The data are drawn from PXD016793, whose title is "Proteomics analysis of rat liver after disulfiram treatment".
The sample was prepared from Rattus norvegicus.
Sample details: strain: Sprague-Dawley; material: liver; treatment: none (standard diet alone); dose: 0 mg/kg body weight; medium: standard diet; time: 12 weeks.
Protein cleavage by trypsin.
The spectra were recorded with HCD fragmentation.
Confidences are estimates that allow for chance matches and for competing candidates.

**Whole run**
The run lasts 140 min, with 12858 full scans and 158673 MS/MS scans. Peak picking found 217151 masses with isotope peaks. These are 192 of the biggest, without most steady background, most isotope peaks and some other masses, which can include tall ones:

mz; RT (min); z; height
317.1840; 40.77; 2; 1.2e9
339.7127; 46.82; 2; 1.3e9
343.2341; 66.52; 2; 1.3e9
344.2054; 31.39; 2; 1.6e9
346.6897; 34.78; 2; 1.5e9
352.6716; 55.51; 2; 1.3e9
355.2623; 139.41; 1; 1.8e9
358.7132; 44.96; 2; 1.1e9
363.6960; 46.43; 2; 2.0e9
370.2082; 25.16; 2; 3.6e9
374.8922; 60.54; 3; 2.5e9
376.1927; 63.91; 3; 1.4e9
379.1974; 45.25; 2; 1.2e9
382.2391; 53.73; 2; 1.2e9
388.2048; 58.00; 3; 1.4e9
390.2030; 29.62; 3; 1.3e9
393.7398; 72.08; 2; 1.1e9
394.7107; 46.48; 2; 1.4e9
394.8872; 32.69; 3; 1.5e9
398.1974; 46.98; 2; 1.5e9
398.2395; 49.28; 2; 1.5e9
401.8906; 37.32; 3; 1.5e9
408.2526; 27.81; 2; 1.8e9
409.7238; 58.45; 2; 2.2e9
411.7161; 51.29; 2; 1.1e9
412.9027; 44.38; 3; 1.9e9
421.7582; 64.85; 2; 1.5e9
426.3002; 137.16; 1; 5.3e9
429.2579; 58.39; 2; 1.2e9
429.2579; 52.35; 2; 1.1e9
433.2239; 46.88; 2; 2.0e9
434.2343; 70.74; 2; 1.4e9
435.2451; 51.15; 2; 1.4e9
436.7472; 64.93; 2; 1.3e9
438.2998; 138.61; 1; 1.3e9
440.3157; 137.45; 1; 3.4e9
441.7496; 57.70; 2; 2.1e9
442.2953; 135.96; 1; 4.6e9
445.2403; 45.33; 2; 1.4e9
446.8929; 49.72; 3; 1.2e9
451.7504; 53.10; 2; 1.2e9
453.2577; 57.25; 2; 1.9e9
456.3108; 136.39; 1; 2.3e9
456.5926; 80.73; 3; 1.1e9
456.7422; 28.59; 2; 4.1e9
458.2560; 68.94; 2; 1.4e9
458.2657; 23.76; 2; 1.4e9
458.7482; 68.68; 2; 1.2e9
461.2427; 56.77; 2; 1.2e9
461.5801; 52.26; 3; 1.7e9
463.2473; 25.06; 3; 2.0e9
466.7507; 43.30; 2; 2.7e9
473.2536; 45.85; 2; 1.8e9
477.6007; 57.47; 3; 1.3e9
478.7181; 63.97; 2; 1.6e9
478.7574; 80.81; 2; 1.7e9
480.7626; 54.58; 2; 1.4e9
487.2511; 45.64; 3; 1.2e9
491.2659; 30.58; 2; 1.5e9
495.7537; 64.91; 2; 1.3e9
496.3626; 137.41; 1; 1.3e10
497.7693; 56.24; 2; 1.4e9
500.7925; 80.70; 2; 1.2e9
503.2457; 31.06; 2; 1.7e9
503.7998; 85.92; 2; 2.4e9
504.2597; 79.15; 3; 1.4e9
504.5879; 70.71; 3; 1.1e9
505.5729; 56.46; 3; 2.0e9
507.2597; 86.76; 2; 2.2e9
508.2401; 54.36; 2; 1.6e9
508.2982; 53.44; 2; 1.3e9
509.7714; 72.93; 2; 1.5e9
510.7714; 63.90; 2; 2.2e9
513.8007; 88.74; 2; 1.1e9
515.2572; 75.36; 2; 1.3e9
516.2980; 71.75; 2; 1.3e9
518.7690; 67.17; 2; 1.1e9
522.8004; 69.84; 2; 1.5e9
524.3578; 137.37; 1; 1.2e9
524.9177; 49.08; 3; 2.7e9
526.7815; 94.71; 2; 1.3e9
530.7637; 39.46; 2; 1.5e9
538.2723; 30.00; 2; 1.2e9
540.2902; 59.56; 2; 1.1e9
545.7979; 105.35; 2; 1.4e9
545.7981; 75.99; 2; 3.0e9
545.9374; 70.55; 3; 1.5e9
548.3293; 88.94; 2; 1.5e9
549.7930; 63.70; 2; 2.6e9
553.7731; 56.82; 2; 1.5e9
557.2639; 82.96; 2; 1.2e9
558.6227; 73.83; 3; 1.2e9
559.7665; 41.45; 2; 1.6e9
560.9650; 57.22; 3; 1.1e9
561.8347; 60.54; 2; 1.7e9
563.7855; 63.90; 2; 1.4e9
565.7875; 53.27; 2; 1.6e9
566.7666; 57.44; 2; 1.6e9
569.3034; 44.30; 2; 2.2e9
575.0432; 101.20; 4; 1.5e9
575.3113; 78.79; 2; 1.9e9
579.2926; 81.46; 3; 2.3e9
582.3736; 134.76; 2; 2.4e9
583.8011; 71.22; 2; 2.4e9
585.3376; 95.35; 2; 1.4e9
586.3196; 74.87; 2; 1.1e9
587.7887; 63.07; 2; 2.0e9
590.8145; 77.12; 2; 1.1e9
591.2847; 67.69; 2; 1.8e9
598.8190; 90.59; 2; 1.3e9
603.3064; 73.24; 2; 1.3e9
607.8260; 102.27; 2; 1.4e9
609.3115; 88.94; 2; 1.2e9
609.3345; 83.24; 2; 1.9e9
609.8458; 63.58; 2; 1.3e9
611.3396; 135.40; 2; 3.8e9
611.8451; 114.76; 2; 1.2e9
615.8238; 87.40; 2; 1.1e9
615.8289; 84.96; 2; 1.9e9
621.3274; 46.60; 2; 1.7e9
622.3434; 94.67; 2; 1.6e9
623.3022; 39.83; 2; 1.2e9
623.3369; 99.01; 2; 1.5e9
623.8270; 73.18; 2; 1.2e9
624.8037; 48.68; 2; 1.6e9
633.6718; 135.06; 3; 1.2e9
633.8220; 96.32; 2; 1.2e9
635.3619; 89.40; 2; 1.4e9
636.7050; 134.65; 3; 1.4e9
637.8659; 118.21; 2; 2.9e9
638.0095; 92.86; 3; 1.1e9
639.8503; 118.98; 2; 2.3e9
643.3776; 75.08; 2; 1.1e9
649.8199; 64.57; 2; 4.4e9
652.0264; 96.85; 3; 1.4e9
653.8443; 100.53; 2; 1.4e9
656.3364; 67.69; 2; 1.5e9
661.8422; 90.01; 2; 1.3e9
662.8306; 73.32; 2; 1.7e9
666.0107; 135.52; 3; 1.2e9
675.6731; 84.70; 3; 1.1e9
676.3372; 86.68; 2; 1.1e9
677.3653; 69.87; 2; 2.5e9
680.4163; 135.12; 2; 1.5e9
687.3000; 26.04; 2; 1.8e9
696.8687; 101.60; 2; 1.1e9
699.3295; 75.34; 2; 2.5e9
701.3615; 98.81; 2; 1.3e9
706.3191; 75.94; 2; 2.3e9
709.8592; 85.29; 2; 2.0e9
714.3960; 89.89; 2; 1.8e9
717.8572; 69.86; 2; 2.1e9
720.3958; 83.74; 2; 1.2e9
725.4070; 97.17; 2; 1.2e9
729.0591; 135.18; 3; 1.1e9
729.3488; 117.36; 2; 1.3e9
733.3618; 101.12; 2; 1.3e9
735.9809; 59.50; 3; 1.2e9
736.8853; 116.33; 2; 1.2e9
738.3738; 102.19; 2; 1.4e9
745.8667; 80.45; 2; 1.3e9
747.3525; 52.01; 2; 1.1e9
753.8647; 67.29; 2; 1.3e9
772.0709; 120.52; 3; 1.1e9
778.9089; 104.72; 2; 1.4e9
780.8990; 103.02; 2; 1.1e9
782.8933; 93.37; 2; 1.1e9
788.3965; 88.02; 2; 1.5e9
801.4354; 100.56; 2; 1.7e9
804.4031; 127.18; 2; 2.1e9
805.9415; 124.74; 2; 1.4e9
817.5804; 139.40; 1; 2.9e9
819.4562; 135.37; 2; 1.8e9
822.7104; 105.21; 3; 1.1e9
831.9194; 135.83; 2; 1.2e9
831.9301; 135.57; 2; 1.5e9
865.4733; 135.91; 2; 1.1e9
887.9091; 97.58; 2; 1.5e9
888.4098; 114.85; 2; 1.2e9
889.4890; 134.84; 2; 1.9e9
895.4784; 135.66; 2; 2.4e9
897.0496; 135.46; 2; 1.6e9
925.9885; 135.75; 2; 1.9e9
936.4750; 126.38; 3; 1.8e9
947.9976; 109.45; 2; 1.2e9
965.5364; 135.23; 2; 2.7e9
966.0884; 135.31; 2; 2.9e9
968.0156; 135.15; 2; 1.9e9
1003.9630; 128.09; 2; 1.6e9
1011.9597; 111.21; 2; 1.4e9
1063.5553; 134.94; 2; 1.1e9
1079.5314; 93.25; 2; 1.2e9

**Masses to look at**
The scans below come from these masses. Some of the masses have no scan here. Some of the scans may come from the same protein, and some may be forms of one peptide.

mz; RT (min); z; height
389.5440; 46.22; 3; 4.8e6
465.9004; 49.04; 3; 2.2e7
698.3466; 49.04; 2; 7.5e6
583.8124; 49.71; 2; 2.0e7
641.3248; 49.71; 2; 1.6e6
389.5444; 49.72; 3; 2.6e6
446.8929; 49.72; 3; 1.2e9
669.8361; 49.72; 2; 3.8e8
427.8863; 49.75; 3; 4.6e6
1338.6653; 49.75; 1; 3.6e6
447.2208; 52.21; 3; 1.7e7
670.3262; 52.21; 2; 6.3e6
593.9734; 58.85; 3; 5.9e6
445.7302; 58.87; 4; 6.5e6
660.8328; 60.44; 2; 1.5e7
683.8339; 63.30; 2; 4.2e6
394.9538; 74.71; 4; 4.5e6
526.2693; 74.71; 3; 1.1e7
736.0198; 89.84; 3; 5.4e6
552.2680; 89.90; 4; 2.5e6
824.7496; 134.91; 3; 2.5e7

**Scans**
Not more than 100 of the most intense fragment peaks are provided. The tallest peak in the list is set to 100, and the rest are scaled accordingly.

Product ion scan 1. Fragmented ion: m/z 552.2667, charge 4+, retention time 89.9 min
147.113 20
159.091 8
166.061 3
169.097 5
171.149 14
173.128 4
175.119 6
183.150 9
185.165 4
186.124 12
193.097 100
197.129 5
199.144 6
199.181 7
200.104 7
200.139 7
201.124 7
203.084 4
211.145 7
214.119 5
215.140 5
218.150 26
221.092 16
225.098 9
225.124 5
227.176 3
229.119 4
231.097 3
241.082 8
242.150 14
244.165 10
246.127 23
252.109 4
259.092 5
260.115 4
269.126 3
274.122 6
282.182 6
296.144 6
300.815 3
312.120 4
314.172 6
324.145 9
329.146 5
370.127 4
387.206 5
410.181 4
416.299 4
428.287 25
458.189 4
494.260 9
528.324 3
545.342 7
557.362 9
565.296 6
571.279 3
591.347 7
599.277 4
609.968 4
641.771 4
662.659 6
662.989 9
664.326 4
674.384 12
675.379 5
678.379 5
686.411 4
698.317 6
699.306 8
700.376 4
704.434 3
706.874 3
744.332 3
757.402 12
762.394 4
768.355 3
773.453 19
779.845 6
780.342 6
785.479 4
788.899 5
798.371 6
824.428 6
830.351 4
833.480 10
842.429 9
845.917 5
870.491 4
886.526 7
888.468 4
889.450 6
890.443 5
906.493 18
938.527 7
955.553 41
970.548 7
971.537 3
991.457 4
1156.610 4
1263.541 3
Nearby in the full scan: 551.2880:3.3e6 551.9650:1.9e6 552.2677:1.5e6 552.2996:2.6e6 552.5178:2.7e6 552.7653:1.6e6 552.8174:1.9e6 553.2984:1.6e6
Peptide matches:
1. GYASHNGPEHWHELYPIAK (99%)
Protein: Carbonic anhydrase 3 (Ca3, P14141)
Assignments: 147.113 is y1; 159.091 is immonium W; 193.097 is a2; 200.139 is y2-H2O; 201.124 is y2-NH3; 218.150 is y2; 221.092 is b2; 269.126 is int NGP; 274.122 is b3-H2O; 282.182 is int PIA; 410.181 is int ASHN; 428.287 is y4; 591.347 is y5; 609.968 is y15+++; 662.659 is y17+++; 662.989 is y17+++ iso1; 704.434 is y6; 788.899 is y13++; 833.480 is y7; 845.917 is y14++; 1156.610 is y9

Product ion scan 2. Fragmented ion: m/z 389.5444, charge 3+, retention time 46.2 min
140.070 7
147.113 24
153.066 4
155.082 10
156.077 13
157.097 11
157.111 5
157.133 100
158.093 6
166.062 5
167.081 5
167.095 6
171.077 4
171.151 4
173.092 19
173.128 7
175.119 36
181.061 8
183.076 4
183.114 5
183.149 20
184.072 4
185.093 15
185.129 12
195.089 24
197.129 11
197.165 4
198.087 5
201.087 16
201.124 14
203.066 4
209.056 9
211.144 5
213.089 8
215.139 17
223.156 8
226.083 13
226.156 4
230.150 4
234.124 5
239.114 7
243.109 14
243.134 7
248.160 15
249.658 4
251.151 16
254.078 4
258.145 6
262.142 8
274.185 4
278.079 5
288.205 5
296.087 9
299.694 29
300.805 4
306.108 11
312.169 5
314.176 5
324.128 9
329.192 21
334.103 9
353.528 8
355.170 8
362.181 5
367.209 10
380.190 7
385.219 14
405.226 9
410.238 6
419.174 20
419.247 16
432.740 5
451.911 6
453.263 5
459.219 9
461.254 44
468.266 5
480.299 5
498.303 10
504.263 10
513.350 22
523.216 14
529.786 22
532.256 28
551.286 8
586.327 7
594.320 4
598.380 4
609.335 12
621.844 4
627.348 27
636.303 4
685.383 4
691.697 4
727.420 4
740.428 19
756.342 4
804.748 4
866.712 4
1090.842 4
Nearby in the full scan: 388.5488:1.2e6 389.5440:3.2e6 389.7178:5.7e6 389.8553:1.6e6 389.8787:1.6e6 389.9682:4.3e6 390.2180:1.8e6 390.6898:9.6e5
Peptide matches:
1. NQSPIELHTK (99%)
Protein: Carbonic anhydrase 3 (Ca3, P14141)
Assignments: 147.113 is y1; 226.083 is b2-NH3; 230.150 is y2-H2O; 243.109 is b2; 248.160 is y2; 249.658 is y4++; 314.176 is y5++; 367.209 is y3-H2O; 385.219 is y3; 410.238 is y7-H2O++; 419.247 is y7++; 498.303 is y4; 609.335 is y5-H2O; 627.348 is y5; 740.428 is y6

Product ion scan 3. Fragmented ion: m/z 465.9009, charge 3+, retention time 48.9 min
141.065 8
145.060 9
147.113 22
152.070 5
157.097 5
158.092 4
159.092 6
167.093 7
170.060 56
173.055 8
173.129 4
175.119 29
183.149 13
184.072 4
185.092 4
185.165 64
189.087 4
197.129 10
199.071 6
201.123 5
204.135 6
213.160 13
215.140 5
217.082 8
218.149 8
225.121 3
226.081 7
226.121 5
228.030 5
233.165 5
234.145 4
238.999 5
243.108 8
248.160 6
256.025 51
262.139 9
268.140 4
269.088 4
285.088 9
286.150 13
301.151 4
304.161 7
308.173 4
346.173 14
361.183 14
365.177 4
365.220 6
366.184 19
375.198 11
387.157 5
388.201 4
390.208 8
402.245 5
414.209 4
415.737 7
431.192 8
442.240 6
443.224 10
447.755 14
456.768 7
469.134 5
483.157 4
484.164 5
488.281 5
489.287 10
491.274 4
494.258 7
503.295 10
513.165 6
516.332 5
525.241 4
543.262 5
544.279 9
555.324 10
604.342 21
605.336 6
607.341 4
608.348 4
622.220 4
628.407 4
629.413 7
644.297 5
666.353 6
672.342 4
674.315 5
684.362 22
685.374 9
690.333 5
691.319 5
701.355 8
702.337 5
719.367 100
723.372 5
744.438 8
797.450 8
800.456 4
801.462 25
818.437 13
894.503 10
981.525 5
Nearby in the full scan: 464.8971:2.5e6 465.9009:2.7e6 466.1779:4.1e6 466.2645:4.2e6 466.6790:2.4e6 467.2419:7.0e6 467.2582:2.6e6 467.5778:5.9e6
Peptide matches:
1. GDNQSPIELH(cam)TK (40%)
Protein: Carbonic anhydrase 3 (Ca3, P14141), if the peptide is right
Assignments: 145.060 is a2; 147.113 is y1; 173.055 is b2; 248.160 is y2; 269.088 is b3-H2O; 442.240 is y3; 447.755 is y7++; 491.274 is y8++; 555.324 is y4; 666.353 is y5-H2O; 684.362 is y5; 797.450 is y6; 894.503 is y7; 981.525 is y8

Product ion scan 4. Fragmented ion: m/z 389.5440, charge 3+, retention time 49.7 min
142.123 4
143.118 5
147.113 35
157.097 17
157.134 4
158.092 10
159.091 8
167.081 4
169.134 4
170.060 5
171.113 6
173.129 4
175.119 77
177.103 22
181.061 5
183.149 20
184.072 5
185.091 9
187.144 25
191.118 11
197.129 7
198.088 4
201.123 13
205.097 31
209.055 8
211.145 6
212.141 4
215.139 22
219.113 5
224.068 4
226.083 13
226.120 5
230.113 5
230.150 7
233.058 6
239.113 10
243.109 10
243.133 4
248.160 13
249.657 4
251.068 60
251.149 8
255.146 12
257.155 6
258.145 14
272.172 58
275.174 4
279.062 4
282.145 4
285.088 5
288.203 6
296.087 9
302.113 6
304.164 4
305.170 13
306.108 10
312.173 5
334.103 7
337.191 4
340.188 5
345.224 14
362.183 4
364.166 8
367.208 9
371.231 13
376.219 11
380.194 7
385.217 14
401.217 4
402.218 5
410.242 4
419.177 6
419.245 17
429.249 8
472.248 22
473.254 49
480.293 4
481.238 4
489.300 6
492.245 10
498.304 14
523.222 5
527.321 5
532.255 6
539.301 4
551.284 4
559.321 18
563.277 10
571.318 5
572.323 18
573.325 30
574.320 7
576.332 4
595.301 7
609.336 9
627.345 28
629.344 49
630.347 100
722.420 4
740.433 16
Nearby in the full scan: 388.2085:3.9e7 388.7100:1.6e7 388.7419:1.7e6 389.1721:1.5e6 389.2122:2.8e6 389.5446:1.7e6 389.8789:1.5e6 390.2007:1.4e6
Same precursor as scan 2, but 4 min later. Recurring here: scan 2's y1, y2, y3, y4, y4++, y5, y6 and y7++.
Peptide matches:
1. NQSPIELHTK (99%)
Protein: Carbonic anhydrase 3 (Ca3, P14141)
Assignments: 147.113 is y1; 226.083 is b2-NH3; 230.150 is y2-H2O; 243.109 is b2; 248.160 is y2; 249.657 is y4++; 305.170 is y5-H2O++; 367.208 is y3-H2O; 385.217 is y3; 410.242 is y7-H2O++; 419.245 is y7++; 480.293 is y4-H2O; 498.304 is y4; 609.336 is y5-H2O; 627.345 is y5; 722.420 is y6-H2O; 740.433 is y6

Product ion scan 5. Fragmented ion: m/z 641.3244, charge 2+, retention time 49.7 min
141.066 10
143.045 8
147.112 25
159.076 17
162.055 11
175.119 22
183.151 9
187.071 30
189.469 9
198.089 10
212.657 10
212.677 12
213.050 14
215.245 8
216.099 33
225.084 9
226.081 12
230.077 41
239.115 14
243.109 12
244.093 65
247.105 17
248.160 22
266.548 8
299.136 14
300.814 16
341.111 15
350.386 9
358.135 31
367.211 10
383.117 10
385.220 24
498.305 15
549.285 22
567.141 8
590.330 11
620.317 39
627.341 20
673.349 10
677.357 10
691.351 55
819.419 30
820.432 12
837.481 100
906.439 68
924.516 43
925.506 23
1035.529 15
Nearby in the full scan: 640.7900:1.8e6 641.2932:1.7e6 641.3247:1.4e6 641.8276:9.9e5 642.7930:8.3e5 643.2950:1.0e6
Compared with scan 2, this peptide measures about 115.02 Da heavier. The peaks in common include that scan's y1, y2, y3, y4 and y5. Moved by the same mass: that scan's b2 to 358.135 (b3 here).
Peptide matches:
1. DNQSPIELHTK (99%)
Protein: Carbonic anhydrase 3 (Ca3, P14141)
Assignments: 147.112 is y1; 213.050 is b2-NH3; 230.077 is b2; 248.160 is y2; 341.111 is b3-NH3; 358.135 is b3; 367.211 is y3-H2O; 385.220 is y3; 498.305 is y4; 590.330 is int PIELH; 627.341 is y5; 837.481 is y7; 924.516 is y8

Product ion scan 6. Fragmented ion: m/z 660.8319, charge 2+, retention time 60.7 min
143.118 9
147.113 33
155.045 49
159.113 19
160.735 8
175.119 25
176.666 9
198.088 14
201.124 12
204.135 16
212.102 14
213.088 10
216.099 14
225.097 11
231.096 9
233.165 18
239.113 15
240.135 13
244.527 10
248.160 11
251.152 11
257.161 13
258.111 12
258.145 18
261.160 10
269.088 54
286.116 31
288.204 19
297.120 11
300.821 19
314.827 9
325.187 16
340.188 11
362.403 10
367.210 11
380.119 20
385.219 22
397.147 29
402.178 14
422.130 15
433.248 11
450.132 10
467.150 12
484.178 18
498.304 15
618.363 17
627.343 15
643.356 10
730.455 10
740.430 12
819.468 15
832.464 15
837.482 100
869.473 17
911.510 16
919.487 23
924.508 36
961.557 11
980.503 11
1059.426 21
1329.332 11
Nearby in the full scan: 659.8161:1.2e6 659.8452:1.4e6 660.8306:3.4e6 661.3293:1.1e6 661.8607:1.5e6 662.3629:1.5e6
Compared with scan 5, this peptide measures about 39.02 Da heavier. The peaks in common include scan 5's y1, y2, y3, y4, y5, y7 and y8. Shifted by that mass: scan 5's b2 to 269.088 (b3 here), b3 to 397.147 (b4 here).
Peptide matches:
1. GD(-h2o)NQSPIELHTK (90%)
Protein: Carbonic anhydrase 3 (Ca3, P14141)
Assignments: 147.113 is y1; 155.045 is b2; 198.088 is int QS-H2O; 216.099 is int QS; 239.113 is int HT; 248.160 is y2; 251.152 is int LH; 269.088 is b3; 340.188 is int PIE; 367.210 is y3-H2O; 380.119 is b4-NH3; 385.219 is y3; 397.147 is b4; 467.150 is b5-NH3; 484.178 is b5; 498.304 is y4; 627.343 is y5; 740.430 is y6; 819.468 is y7-H2O; 837.482 is y7; 924.508 is y8

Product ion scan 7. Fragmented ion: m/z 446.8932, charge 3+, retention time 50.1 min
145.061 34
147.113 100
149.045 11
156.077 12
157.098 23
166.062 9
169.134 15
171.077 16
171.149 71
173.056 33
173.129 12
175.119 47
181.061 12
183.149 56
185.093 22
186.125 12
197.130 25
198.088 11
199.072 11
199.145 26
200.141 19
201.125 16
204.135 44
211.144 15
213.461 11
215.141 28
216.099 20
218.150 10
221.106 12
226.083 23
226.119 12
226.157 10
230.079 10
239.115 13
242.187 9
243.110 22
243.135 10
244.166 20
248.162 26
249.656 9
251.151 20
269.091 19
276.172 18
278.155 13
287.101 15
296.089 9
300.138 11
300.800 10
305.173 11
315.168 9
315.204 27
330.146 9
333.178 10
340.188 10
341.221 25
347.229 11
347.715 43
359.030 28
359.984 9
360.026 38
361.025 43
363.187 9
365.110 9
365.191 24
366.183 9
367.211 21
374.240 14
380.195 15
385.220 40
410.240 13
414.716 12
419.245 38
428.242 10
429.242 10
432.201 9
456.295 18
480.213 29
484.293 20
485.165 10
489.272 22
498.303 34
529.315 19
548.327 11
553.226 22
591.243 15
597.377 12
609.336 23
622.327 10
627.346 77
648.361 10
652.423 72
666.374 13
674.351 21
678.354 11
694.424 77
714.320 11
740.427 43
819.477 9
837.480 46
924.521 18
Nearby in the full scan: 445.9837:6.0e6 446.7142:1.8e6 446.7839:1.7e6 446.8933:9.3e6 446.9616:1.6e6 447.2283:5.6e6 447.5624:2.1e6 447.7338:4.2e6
Against scan 6, this peptide measures about 18.01 Da heavier. Shared peaks include that scan's y1, y2, y3, y4, y5, y6, y7 and y8. Shifted by that mass: that scan's b2 to 173.056, b3 to 287.101.
Peptide matches:
1. GDNQSPIELHTK (99%)
Protein: Carbonic anhydrase 3 (Ca3, P14141)
Assignments: 145.061 is a2; 147.113 is y1; 173.056 is b2; 248.162 is y2; 249.656 is y4++; 269.091 is b3-H2O; 287.101 is b3; 305.173 is y5-H2O++; 340.188 is int PIE; 367.211 is y3-H2O; 380.195 is int ELH; 385.220 is y3; 410.240 is y7-H2O++; 419.245 is y7++; 485.165 is b5-NH3; 498.303 is y4; 609.336 is y5-H2O; 627.346 is y5; 740.427 is y6; 819.477 is y7-H2O; 837.480 is y7; 924.521 is y8

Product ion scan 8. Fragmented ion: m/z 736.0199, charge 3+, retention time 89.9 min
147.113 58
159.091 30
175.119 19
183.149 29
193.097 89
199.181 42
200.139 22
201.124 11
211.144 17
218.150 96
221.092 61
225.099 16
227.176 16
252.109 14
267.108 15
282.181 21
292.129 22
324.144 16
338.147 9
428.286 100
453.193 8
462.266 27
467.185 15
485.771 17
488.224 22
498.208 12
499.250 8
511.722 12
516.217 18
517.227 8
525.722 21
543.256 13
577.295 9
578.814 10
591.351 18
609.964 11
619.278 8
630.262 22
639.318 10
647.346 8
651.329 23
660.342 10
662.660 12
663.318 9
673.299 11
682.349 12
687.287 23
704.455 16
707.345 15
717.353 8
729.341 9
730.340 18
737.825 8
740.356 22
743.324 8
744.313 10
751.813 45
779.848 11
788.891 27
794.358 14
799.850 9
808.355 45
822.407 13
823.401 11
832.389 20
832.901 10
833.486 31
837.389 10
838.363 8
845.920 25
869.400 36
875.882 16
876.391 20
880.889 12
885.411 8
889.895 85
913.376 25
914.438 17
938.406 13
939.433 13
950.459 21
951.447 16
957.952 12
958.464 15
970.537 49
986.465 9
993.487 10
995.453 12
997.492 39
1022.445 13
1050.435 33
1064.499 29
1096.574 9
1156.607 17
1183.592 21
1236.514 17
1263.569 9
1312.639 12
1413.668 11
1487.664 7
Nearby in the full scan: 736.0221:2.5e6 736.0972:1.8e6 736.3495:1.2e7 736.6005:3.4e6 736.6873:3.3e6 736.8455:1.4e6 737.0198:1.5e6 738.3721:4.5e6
The same neutral mass as scan 1, in a different charge state and at about the same time. Recurring here: scan 1's y2, y4, y5, y7, y9, y13++, y14++ and y17+++.
Peptide matches:
1. GYASHNGPEHWHELYPIAK (99%)
Protein: Carbonic anhydrase 3 (Ca3, P14141)
Assignments: 147.113 is y1; 159.091 is immonium W; 183.149 is int PI-CO; 193.097 is a2; 200.139 is y2-H2O; 201.124 is y2-NH3; 211.144 is int PI; 218.150 is y2; 221.092 is b2; 225.099 is int SH; 252.109 is int HN; 267.108 is int EH; 282.181 is int PIA; 292.129 is b3; 324.144 is int HW; 428.286 is y4; 485.771 is y8++; 488.224 is a5; 498.208 is b5-H2O; 516.217 is b5; 525.722 is b10++; 543.256 is int HELY; 578.814 is y9++; 591.351 is y5; 630.262 is b6; 647.346 is y10++; 662.660 is y17+++; 687.287 is b7; 730.340 is prec-NH3+++; 751.813 is b13++; 788.891 is y13++; 799.850 is b14-NH3++; 808.355 is b14++; 833.486 is y7; 845.920 is y14++; 880.889 is b15-H2O++; 889.895 is b15++; 913.376 is b9; 914.438 is y15++; 938.406 is b16++; 957.952 is y16++; 970.537 is y8; 993.487 is y17++; 1022.445 is a10; 1050.435 is b10; 1156.607 is y9; 1236.514 is b11

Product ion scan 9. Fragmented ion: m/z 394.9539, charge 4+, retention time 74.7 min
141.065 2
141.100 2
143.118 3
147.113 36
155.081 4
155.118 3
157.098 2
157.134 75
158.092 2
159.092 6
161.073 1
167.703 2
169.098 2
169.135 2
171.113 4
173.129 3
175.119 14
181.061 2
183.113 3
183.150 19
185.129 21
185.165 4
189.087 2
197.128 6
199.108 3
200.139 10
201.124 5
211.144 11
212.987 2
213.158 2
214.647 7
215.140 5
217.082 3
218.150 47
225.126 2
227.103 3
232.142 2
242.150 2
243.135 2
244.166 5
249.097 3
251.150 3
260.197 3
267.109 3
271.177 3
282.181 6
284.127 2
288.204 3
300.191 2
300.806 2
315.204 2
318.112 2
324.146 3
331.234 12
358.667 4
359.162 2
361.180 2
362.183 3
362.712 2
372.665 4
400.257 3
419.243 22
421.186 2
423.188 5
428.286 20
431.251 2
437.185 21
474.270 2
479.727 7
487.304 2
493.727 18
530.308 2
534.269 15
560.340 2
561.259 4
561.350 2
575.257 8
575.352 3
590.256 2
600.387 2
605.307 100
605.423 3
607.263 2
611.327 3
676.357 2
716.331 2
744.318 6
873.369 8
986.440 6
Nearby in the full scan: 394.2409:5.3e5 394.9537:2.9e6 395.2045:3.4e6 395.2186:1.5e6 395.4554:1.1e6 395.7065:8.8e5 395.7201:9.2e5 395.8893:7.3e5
Relative to scan 1, the neutral mass is about 629.25 Da lighter. Recurring here: scan 1's y1, y2 and y4.
Peptide matches:
1. GPEHWHELYPIAK (99%)
Protein: Carbonic anhydrase 3 (Ca3, P14141)
Assignments: 147.113 is y1; 155.081 is b2; 159.092 is immonium W; 200.139 is y2-H2O; 201.124 is y2-NH3; 214.647 is y4++; 218.150 is y2; 282.181 is int PIA; 284.127 is b3; 331.234 is y3; 372.665 is b6++; 421.186 is b4; 428.286 is y4; 437.185 is b7++; 493.727 is b8++; 575.257 is b9++; 607.263 is b5; 716.331 is a6; 744.318 is b6; 873.369 is b7; 986.440 is b8

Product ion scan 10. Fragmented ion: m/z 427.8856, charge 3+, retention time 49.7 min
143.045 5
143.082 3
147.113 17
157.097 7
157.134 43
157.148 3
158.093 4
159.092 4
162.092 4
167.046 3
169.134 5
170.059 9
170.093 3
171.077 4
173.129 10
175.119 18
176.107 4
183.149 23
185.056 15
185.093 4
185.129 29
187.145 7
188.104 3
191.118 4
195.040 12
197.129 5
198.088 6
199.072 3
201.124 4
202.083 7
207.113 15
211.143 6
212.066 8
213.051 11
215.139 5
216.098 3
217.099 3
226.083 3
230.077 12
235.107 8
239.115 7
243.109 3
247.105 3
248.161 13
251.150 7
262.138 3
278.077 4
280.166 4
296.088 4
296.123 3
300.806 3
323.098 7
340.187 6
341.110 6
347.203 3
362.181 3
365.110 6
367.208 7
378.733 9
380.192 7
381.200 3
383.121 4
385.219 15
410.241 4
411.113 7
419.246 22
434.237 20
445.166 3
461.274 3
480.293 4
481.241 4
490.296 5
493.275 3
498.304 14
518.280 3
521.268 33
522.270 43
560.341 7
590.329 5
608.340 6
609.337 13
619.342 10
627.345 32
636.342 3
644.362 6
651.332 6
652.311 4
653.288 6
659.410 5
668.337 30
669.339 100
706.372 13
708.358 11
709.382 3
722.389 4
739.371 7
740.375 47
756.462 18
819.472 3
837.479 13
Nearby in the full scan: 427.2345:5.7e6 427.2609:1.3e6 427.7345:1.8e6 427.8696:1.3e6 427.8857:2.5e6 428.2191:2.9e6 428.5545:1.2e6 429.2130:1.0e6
The same neutral mass as scan 5, at another charge and at about the same time. The peaks in common include scan 5's b2, y1, y2, y3, y4, y5 and y7.
Peptide matches:
1. DNQSPIELHTK (99%)
Protein: Carbonic anhydrase 3 (Ca3, P14141)
Assignments: 147.113 is y1; 202.083 is a2; 212.066 is b2-H2O; 213.051 is b2-NH3; 230.077 is b2; 248.161 is y2; 340.187 is int PIE; 341.110 is b3-NH3; 362.181 is int ELH-H2O; 367.208 is y3-H2O; 380.192 is int ELH; 385.219 is y3; 410.241 is y7-H2O++; 419.246 is y7++; 445.166 is b4; 480.293 is y4-H2O; 481.241 is int ELHT; 493.275 is int IELH; 498.304 is y4; 518.280 is y9-NH3++; 590.329 is int PIELH; 609.337 is y5-H2O; 627.345 is y5; 819.472 is y7-H2O; 837.479 is y7

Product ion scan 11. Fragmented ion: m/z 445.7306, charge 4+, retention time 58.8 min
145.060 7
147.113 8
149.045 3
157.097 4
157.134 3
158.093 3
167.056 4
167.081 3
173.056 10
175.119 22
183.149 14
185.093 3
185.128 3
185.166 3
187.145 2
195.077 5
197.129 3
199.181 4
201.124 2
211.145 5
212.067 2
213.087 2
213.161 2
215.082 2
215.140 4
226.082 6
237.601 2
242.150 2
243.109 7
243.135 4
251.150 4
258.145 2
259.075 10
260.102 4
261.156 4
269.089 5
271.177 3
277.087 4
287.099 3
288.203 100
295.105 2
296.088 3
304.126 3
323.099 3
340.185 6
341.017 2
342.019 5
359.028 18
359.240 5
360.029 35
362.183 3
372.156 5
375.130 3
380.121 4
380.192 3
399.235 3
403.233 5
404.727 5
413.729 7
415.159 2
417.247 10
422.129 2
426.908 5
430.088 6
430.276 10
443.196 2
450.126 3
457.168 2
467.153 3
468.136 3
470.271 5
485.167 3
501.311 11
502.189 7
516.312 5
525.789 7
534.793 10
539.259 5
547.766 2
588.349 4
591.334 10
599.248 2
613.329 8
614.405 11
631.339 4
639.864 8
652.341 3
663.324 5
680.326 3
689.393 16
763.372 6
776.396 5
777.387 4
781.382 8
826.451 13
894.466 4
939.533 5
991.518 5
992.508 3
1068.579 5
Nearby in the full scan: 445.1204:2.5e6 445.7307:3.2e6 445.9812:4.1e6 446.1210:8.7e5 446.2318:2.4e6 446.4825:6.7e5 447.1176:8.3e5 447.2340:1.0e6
Relative to scan 7, the neutral mass is about 441.24 Da heavier. The peaks in common include that scan's b2 and b3. Moved by the same mass, divided by the ion's charge: that scan's y1 to 588.349 (y4 here), y2 to 689.393 (y5 here), y3 to 826.451 (y6 here), y4 to 939.533 (y7 here), y4++ to 470.271 (y7++ here).
Peptide matches:
1. GDNQSPIELHTK(cam)DIR (90%)
Protein: Carbonic anhydrase 3 (Ca3, P14141)
Assignments: 145.060 is a2; 157.097 is int SP-CO; 158.093 is y1-NH3; 167.081 is int SP-H2O; 173.056 is b2; 175.119 is y1; 183.149 is int PI-CO; 185.093 is int SP; 211.145 is int PI; 215.140 is int IE-CO; 243.109 is int NQ; 243.135 is int IE; 251.150 is int LH; 269.089 is b3-H2O; 271.177 is y2-NH3; 287.099 is b3; 288.203 is y2; 340.185 is int PIE; 362.183 is int ELH-H2O; 380.192 is int ELH; 403.233 is y3; 404.727 is y6-H2O++; 413.729 is y6++; 415.159 is b4; 426.908 is y10+++; 470.271 is y7++; 485.167 is b5-NH3; 502.189 is b5; 525.789 is y8-H2O++; 534.793 is y8++; 539.259 is int HTK(cam)D; 588.349 is y4; 591.334 is y9++; 599.248 is b6; 631.339 is y10-NH3++; 639.864 is y10++; 680.326 is b12-H2O++; 689.393 is y5; 826.451 is y6; 939.533 is y7; 1068.579 is y8

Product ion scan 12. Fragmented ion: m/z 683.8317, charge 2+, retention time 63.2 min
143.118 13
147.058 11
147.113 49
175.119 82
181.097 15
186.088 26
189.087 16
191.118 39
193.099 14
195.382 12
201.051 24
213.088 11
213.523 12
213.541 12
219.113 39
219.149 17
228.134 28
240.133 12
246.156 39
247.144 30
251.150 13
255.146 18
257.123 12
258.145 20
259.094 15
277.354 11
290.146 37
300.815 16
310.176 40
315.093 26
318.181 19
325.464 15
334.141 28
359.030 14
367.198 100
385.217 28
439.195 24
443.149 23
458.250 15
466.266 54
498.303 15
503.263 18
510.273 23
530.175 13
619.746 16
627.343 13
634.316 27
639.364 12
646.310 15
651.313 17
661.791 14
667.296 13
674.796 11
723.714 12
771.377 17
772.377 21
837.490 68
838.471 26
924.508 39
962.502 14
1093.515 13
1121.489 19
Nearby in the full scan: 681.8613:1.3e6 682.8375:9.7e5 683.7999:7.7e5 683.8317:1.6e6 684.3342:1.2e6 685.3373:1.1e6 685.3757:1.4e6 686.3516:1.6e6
Compared with scan 7, the neutral mass is about 27.99 Da heavier. The peaks in common include scan 7's y1, y3, y4, y5, y7 and y8. Shifted by that mass: that scan's b2 to 201.051, b3 to 315.093.
Peptide matches:
1. (fo)-GDNQSPIELHTK (85%)
Protein: Carbonic anhydrase 3 (Ca3, P14141)
Assignments: 147.113 is y1; 201.051 is b2; 315.093 is b3; 385.217 is y3; 443.149 is b4; 498.303 is y4; 530.175 is b5; 627.343 is y5; 837.490 is y7; 924.508 is y8

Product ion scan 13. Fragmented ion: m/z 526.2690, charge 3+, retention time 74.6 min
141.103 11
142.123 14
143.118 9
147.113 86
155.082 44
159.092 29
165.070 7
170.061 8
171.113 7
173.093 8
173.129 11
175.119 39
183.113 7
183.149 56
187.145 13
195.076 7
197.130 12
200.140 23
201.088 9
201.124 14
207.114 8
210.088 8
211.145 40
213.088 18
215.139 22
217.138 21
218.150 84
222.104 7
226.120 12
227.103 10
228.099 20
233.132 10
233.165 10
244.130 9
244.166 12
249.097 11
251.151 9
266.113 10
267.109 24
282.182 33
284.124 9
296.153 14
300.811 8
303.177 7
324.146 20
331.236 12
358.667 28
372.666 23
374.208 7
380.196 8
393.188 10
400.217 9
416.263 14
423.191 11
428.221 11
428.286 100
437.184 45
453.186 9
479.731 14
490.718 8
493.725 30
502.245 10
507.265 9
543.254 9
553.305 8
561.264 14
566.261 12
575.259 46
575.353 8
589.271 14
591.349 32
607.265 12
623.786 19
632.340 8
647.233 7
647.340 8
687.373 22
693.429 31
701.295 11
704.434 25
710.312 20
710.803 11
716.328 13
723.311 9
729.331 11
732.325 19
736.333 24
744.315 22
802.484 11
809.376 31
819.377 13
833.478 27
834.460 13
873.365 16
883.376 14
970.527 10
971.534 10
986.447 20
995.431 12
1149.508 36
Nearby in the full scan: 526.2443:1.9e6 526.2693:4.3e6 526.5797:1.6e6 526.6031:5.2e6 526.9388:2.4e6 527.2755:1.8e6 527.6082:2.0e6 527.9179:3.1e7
The same neutral mass as scan 9, at another charge and at about the same time. Recurring here: that scan's b7++, b8, b8++, b9++, y1, y2, y3 and y4.
Peptide matches:
1. GPEHWHELYPIAK (99%)
Protein: Carbonic anhydrase 3 (Ca3, P14141)
Assignments: 147.113 is y1; 155.082 is b2; 159.092 is immonium W; 183.149 is int PI-CO; 200.140 is y2-H2O; 201.124 is y2-NH3; 211.145 is int PI; 218.150 is y2; 227.103 is int PE; 249.097 is int EH-H2O; 266.113 is b3-H2O; 267.109 is int EH; 282.182 is int PIA; 284.124 is b3; 296.153 is int HW-CO; 324.146 is int HW; 331.236 is y3; 372.666 is b6++; 374.208 is int LYP; 428.286 is y4; 437.184 is b7++; 453.186 is int EHW; 493.725 is b8++; 507.265 is y12+++; 543.254 is int HELY; 566.261 is b9-H2O++; 575.259 is b9++; 591.349 is y5; 607.265 is b5; 623.786 is b10++; 647.340 is y10++; 704.434 is y6; 716.328 is a6; 744.315 is b6; 833.478 is y7; 873.365 is b7; 970.527 is y8; 971.534 is y8 iso1; 986.447 is b8; 1149.508 is b9

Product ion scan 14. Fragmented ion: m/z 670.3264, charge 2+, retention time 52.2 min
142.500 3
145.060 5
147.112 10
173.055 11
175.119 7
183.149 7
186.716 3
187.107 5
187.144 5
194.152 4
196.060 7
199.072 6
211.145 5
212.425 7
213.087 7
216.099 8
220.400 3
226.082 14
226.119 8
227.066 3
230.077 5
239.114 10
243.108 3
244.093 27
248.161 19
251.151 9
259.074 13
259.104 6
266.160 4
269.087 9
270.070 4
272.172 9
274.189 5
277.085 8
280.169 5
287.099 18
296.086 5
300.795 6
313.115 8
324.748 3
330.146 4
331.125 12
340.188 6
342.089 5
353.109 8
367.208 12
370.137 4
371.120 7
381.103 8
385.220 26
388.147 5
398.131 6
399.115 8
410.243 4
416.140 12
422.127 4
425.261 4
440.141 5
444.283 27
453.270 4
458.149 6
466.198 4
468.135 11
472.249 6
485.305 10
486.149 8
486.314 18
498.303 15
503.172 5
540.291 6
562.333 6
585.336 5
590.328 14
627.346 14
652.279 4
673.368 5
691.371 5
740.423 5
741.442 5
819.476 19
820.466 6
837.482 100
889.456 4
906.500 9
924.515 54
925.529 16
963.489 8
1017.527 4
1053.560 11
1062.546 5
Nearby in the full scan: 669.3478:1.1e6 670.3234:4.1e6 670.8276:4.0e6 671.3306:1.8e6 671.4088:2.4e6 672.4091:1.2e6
Against scan 7, this peptide measures about 0.98 Da heavier. Shared peaks include that scan's y1, y2, y3, y4, y5, y6, y7 and y8.
Peptide matches:
1. GDNQ(deam)SPIELHTK (99%)
Protein: Carbonic anhydrase 3 (Ca3, P14141)
Assignments: 145.060 is a2; 147.112 is y1; 173.055 is b2; 183.149 is int PI-CO; 211.145 is int PI; 216.099 is int NQ(deam)-CO; 230.077 is int DN; 239.114 is int HT; 244.093 is int NQ(deam); 248.161 is y2; 251.151 is int LH; 259.104 is a3; 269.087 is b3-H2O; 270.070 is b3-NH3; 287.099 is b3; 313.115 is int NQ(deam)S-H2O; 331.125 is int NQ(deam)S; 340.188 is int PIE; 367.208 is y3-H2O; 385.220 is y3; 388.147 is a4; 398.131 is b4-H2O; 399.115 is b4-NH3; 410.243 is y7-H2O++; 416.140 is b4; 453.270 is int PIEL; 486.149 is b5-NH3; 498.303 is y4; 503.172 is b5; 590.328 is int PIELH; 627.346 is y5; 740.423 is y6; 819.476 is y7-H2O; 837.482 is y7; 906.500 is y8-H2O; 924.515 is y8; 1053.560 is y9

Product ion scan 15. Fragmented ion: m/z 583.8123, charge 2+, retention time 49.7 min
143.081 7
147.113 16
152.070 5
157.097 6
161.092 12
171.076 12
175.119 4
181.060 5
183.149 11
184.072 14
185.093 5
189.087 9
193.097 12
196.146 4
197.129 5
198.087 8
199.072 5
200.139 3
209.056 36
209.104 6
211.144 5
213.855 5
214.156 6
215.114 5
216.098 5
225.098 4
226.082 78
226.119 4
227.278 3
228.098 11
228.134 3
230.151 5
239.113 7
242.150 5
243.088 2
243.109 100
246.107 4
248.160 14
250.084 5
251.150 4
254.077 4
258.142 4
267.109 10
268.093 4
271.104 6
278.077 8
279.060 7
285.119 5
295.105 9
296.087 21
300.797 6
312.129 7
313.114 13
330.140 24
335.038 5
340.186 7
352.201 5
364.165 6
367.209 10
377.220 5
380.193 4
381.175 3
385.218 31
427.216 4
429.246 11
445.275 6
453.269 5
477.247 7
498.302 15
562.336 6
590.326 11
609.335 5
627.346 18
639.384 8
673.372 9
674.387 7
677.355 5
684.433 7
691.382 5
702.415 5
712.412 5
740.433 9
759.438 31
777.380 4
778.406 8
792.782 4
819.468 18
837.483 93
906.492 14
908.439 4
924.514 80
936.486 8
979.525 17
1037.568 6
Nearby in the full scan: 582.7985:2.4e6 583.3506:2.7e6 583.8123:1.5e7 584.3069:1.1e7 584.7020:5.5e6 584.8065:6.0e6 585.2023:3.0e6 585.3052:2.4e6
The same neutral mass as scan 4, at another charge and at about the same time. Recurring here: scan 4's b2, y1, y2, y3, y4, y5 and y6.
Peptide matches:
1. NQSPIELHTK (99%)
Protein: Carbonic anhydrase 3 (Ca3, P14141)
Assignments: 147.113 is y1; 157.097 is int SP-CO; 183.149 is int PI-CO; 185.093 is int SP; 198.087 is int QS-H2O; 211.144 is int PI; 215.114 is a2; 216.098 is int QS; 225.098 is b2-H2O; 226.082 is b2-NH3; 230.151 is y2-H2O; 239.113 is int HT; 243.109 is b2; 248.160 is y2; 251.150 is int LH; 312.129 is b3-H2O; 313.114 is b3-NH3; 330.140 is b3; 340.186 is int PIE; 367.209 is y3-H2O; 380.193 is int ELH; 385.218 is y3; 427.216 is int SPIE; 453.269 is int PIEL; 498.302 is y4; 590.326 is int PIELH; 609.335 is y5-H2O; 627.346 is y5; 691.382 is int PIELHT; 740.433 is y6; 819.468 is y7-H2O; 837.483 is y7; 924.514 is y8

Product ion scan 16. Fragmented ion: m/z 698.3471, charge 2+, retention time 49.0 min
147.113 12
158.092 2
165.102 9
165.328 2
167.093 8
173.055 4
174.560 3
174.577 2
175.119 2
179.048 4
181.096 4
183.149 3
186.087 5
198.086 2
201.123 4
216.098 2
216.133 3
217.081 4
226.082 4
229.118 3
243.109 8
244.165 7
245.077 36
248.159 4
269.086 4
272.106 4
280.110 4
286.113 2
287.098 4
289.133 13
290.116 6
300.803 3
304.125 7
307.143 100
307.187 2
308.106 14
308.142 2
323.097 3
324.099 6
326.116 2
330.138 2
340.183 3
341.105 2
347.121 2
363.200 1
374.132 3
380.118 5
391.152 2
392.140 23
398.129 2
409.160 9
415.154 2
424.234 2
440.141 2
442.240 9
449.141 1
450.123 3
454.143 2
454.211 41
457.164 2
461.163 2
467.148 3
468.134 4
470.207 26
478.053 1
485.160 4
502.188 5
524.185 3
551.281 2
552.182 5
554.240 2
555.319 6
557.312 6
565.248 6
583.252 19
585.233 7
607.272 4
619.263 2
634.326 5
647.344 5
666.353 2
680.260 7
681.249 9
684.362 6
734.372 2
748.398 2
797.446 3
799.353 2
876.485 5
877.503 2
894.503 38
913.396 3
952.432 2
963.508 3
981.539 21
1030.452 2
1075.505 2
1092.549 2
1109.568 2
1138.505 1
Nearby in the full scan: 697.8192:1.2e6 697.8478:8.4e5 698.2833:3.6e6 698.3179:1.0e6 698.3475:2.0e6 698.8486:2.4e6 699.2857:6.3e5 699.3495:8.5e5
Against scan 7, this peptide measures about 57.02 Da heavier. Shared peaks include that scan's b2, b3, y1 and y2. Shifted by that mass: that scan's y3 to 442.240, y4 to 555.319, y5 to 684.362, y6 to 797.446, y7 to 894.503.
Peptide matches:
1. GDNQSPIELH(cam)TK (90%)
Protein: Carbonic anhydrase 3 (Ca3, P14141)
Assignments: 147.113 is y1; 173.055 is b2; 248.159 is y2; 269.086 is b3-H2O; 287.098 is b3; 330.138 is int NQS; 340.183 is int PIE; 398.129 is b4-NH3; 415.154 is b4; 424.234 is y3-H2O; 442.240 is y3; 485.160 is b5-NH3; 502.188 is b5; 555.319 is y4; 647.344 is int PIELH(cam); 666.353 is y5-H2O; 684.362 is y5; 748.398 is int PIELH(cam)T; 797.446 is y6; 876.485 is y7-H2O; 894.503 is y7; 963.508 is y8-H2O; 981.539 is y8; 1092.549 is y9-NH3

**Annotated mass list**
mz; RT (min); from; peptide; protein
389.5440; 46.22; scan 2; NQSPIELHTK; Ca3
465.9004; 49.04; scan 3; GDNQSPIELH(cam)TK (only a guess); Ca3, if the peptide is right
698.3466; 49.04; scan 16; GDNQSPIELH(cam)TK; Ca3
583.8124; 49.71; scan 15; NQSPIELHTK; Ca3
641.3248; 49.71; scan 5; DNQSPIELHTK; Ca3
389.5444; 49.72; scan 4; NQSPIELHTK; Ca3
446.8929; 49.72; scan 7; GDNQSPIELHTK; Ca3
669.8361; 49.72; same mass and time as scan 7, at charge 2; GDNQSPIELHTK; Ca3
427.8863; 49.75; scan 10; DNQSPIELHTK; Ca3
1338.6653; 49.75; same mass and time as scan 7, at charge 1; GDNQSPIELHTK; Ca3
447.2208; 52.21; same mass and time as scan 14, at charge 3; GDNQ(deam)SPIELHTK; Ca3
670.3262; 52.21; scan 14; GDNQ(deam)SPIELHTK; Ca3
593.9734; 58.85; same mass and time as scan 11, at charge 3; GDNQSPIELHTK(cam)DIR; Ca3
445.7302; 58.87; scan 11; GDNQSPIELHTK(cam)DIR; Ca3
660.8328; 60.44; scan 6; GD(-h2o)NQSPIELHTK; Ca3
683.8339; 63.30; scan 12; (fo)-GDNQSPIELHTK; Ca3
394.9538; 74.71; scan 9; GPEHWHELYPIAK; Ca3
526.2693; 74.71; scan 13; GPEHWHELYPIAK; Ca3
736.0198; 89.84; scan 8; GYASHNGPEHWHELYPIAK; Ca3
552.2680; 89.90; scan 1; GYASHNGPEHWHELYPIAK; Ca3
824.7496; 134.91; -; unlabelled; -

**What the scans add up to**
- Scans 1, 2, 4, 5, 6, 7, 8, 9, 10, 11, 12, 13, 14, 15 and 16: 6 peptides of Carbonic anhydrase 3 (Ca3, P14141). These scans cover residues 6-39 of its 260 residues. Scan 3 may belong here too.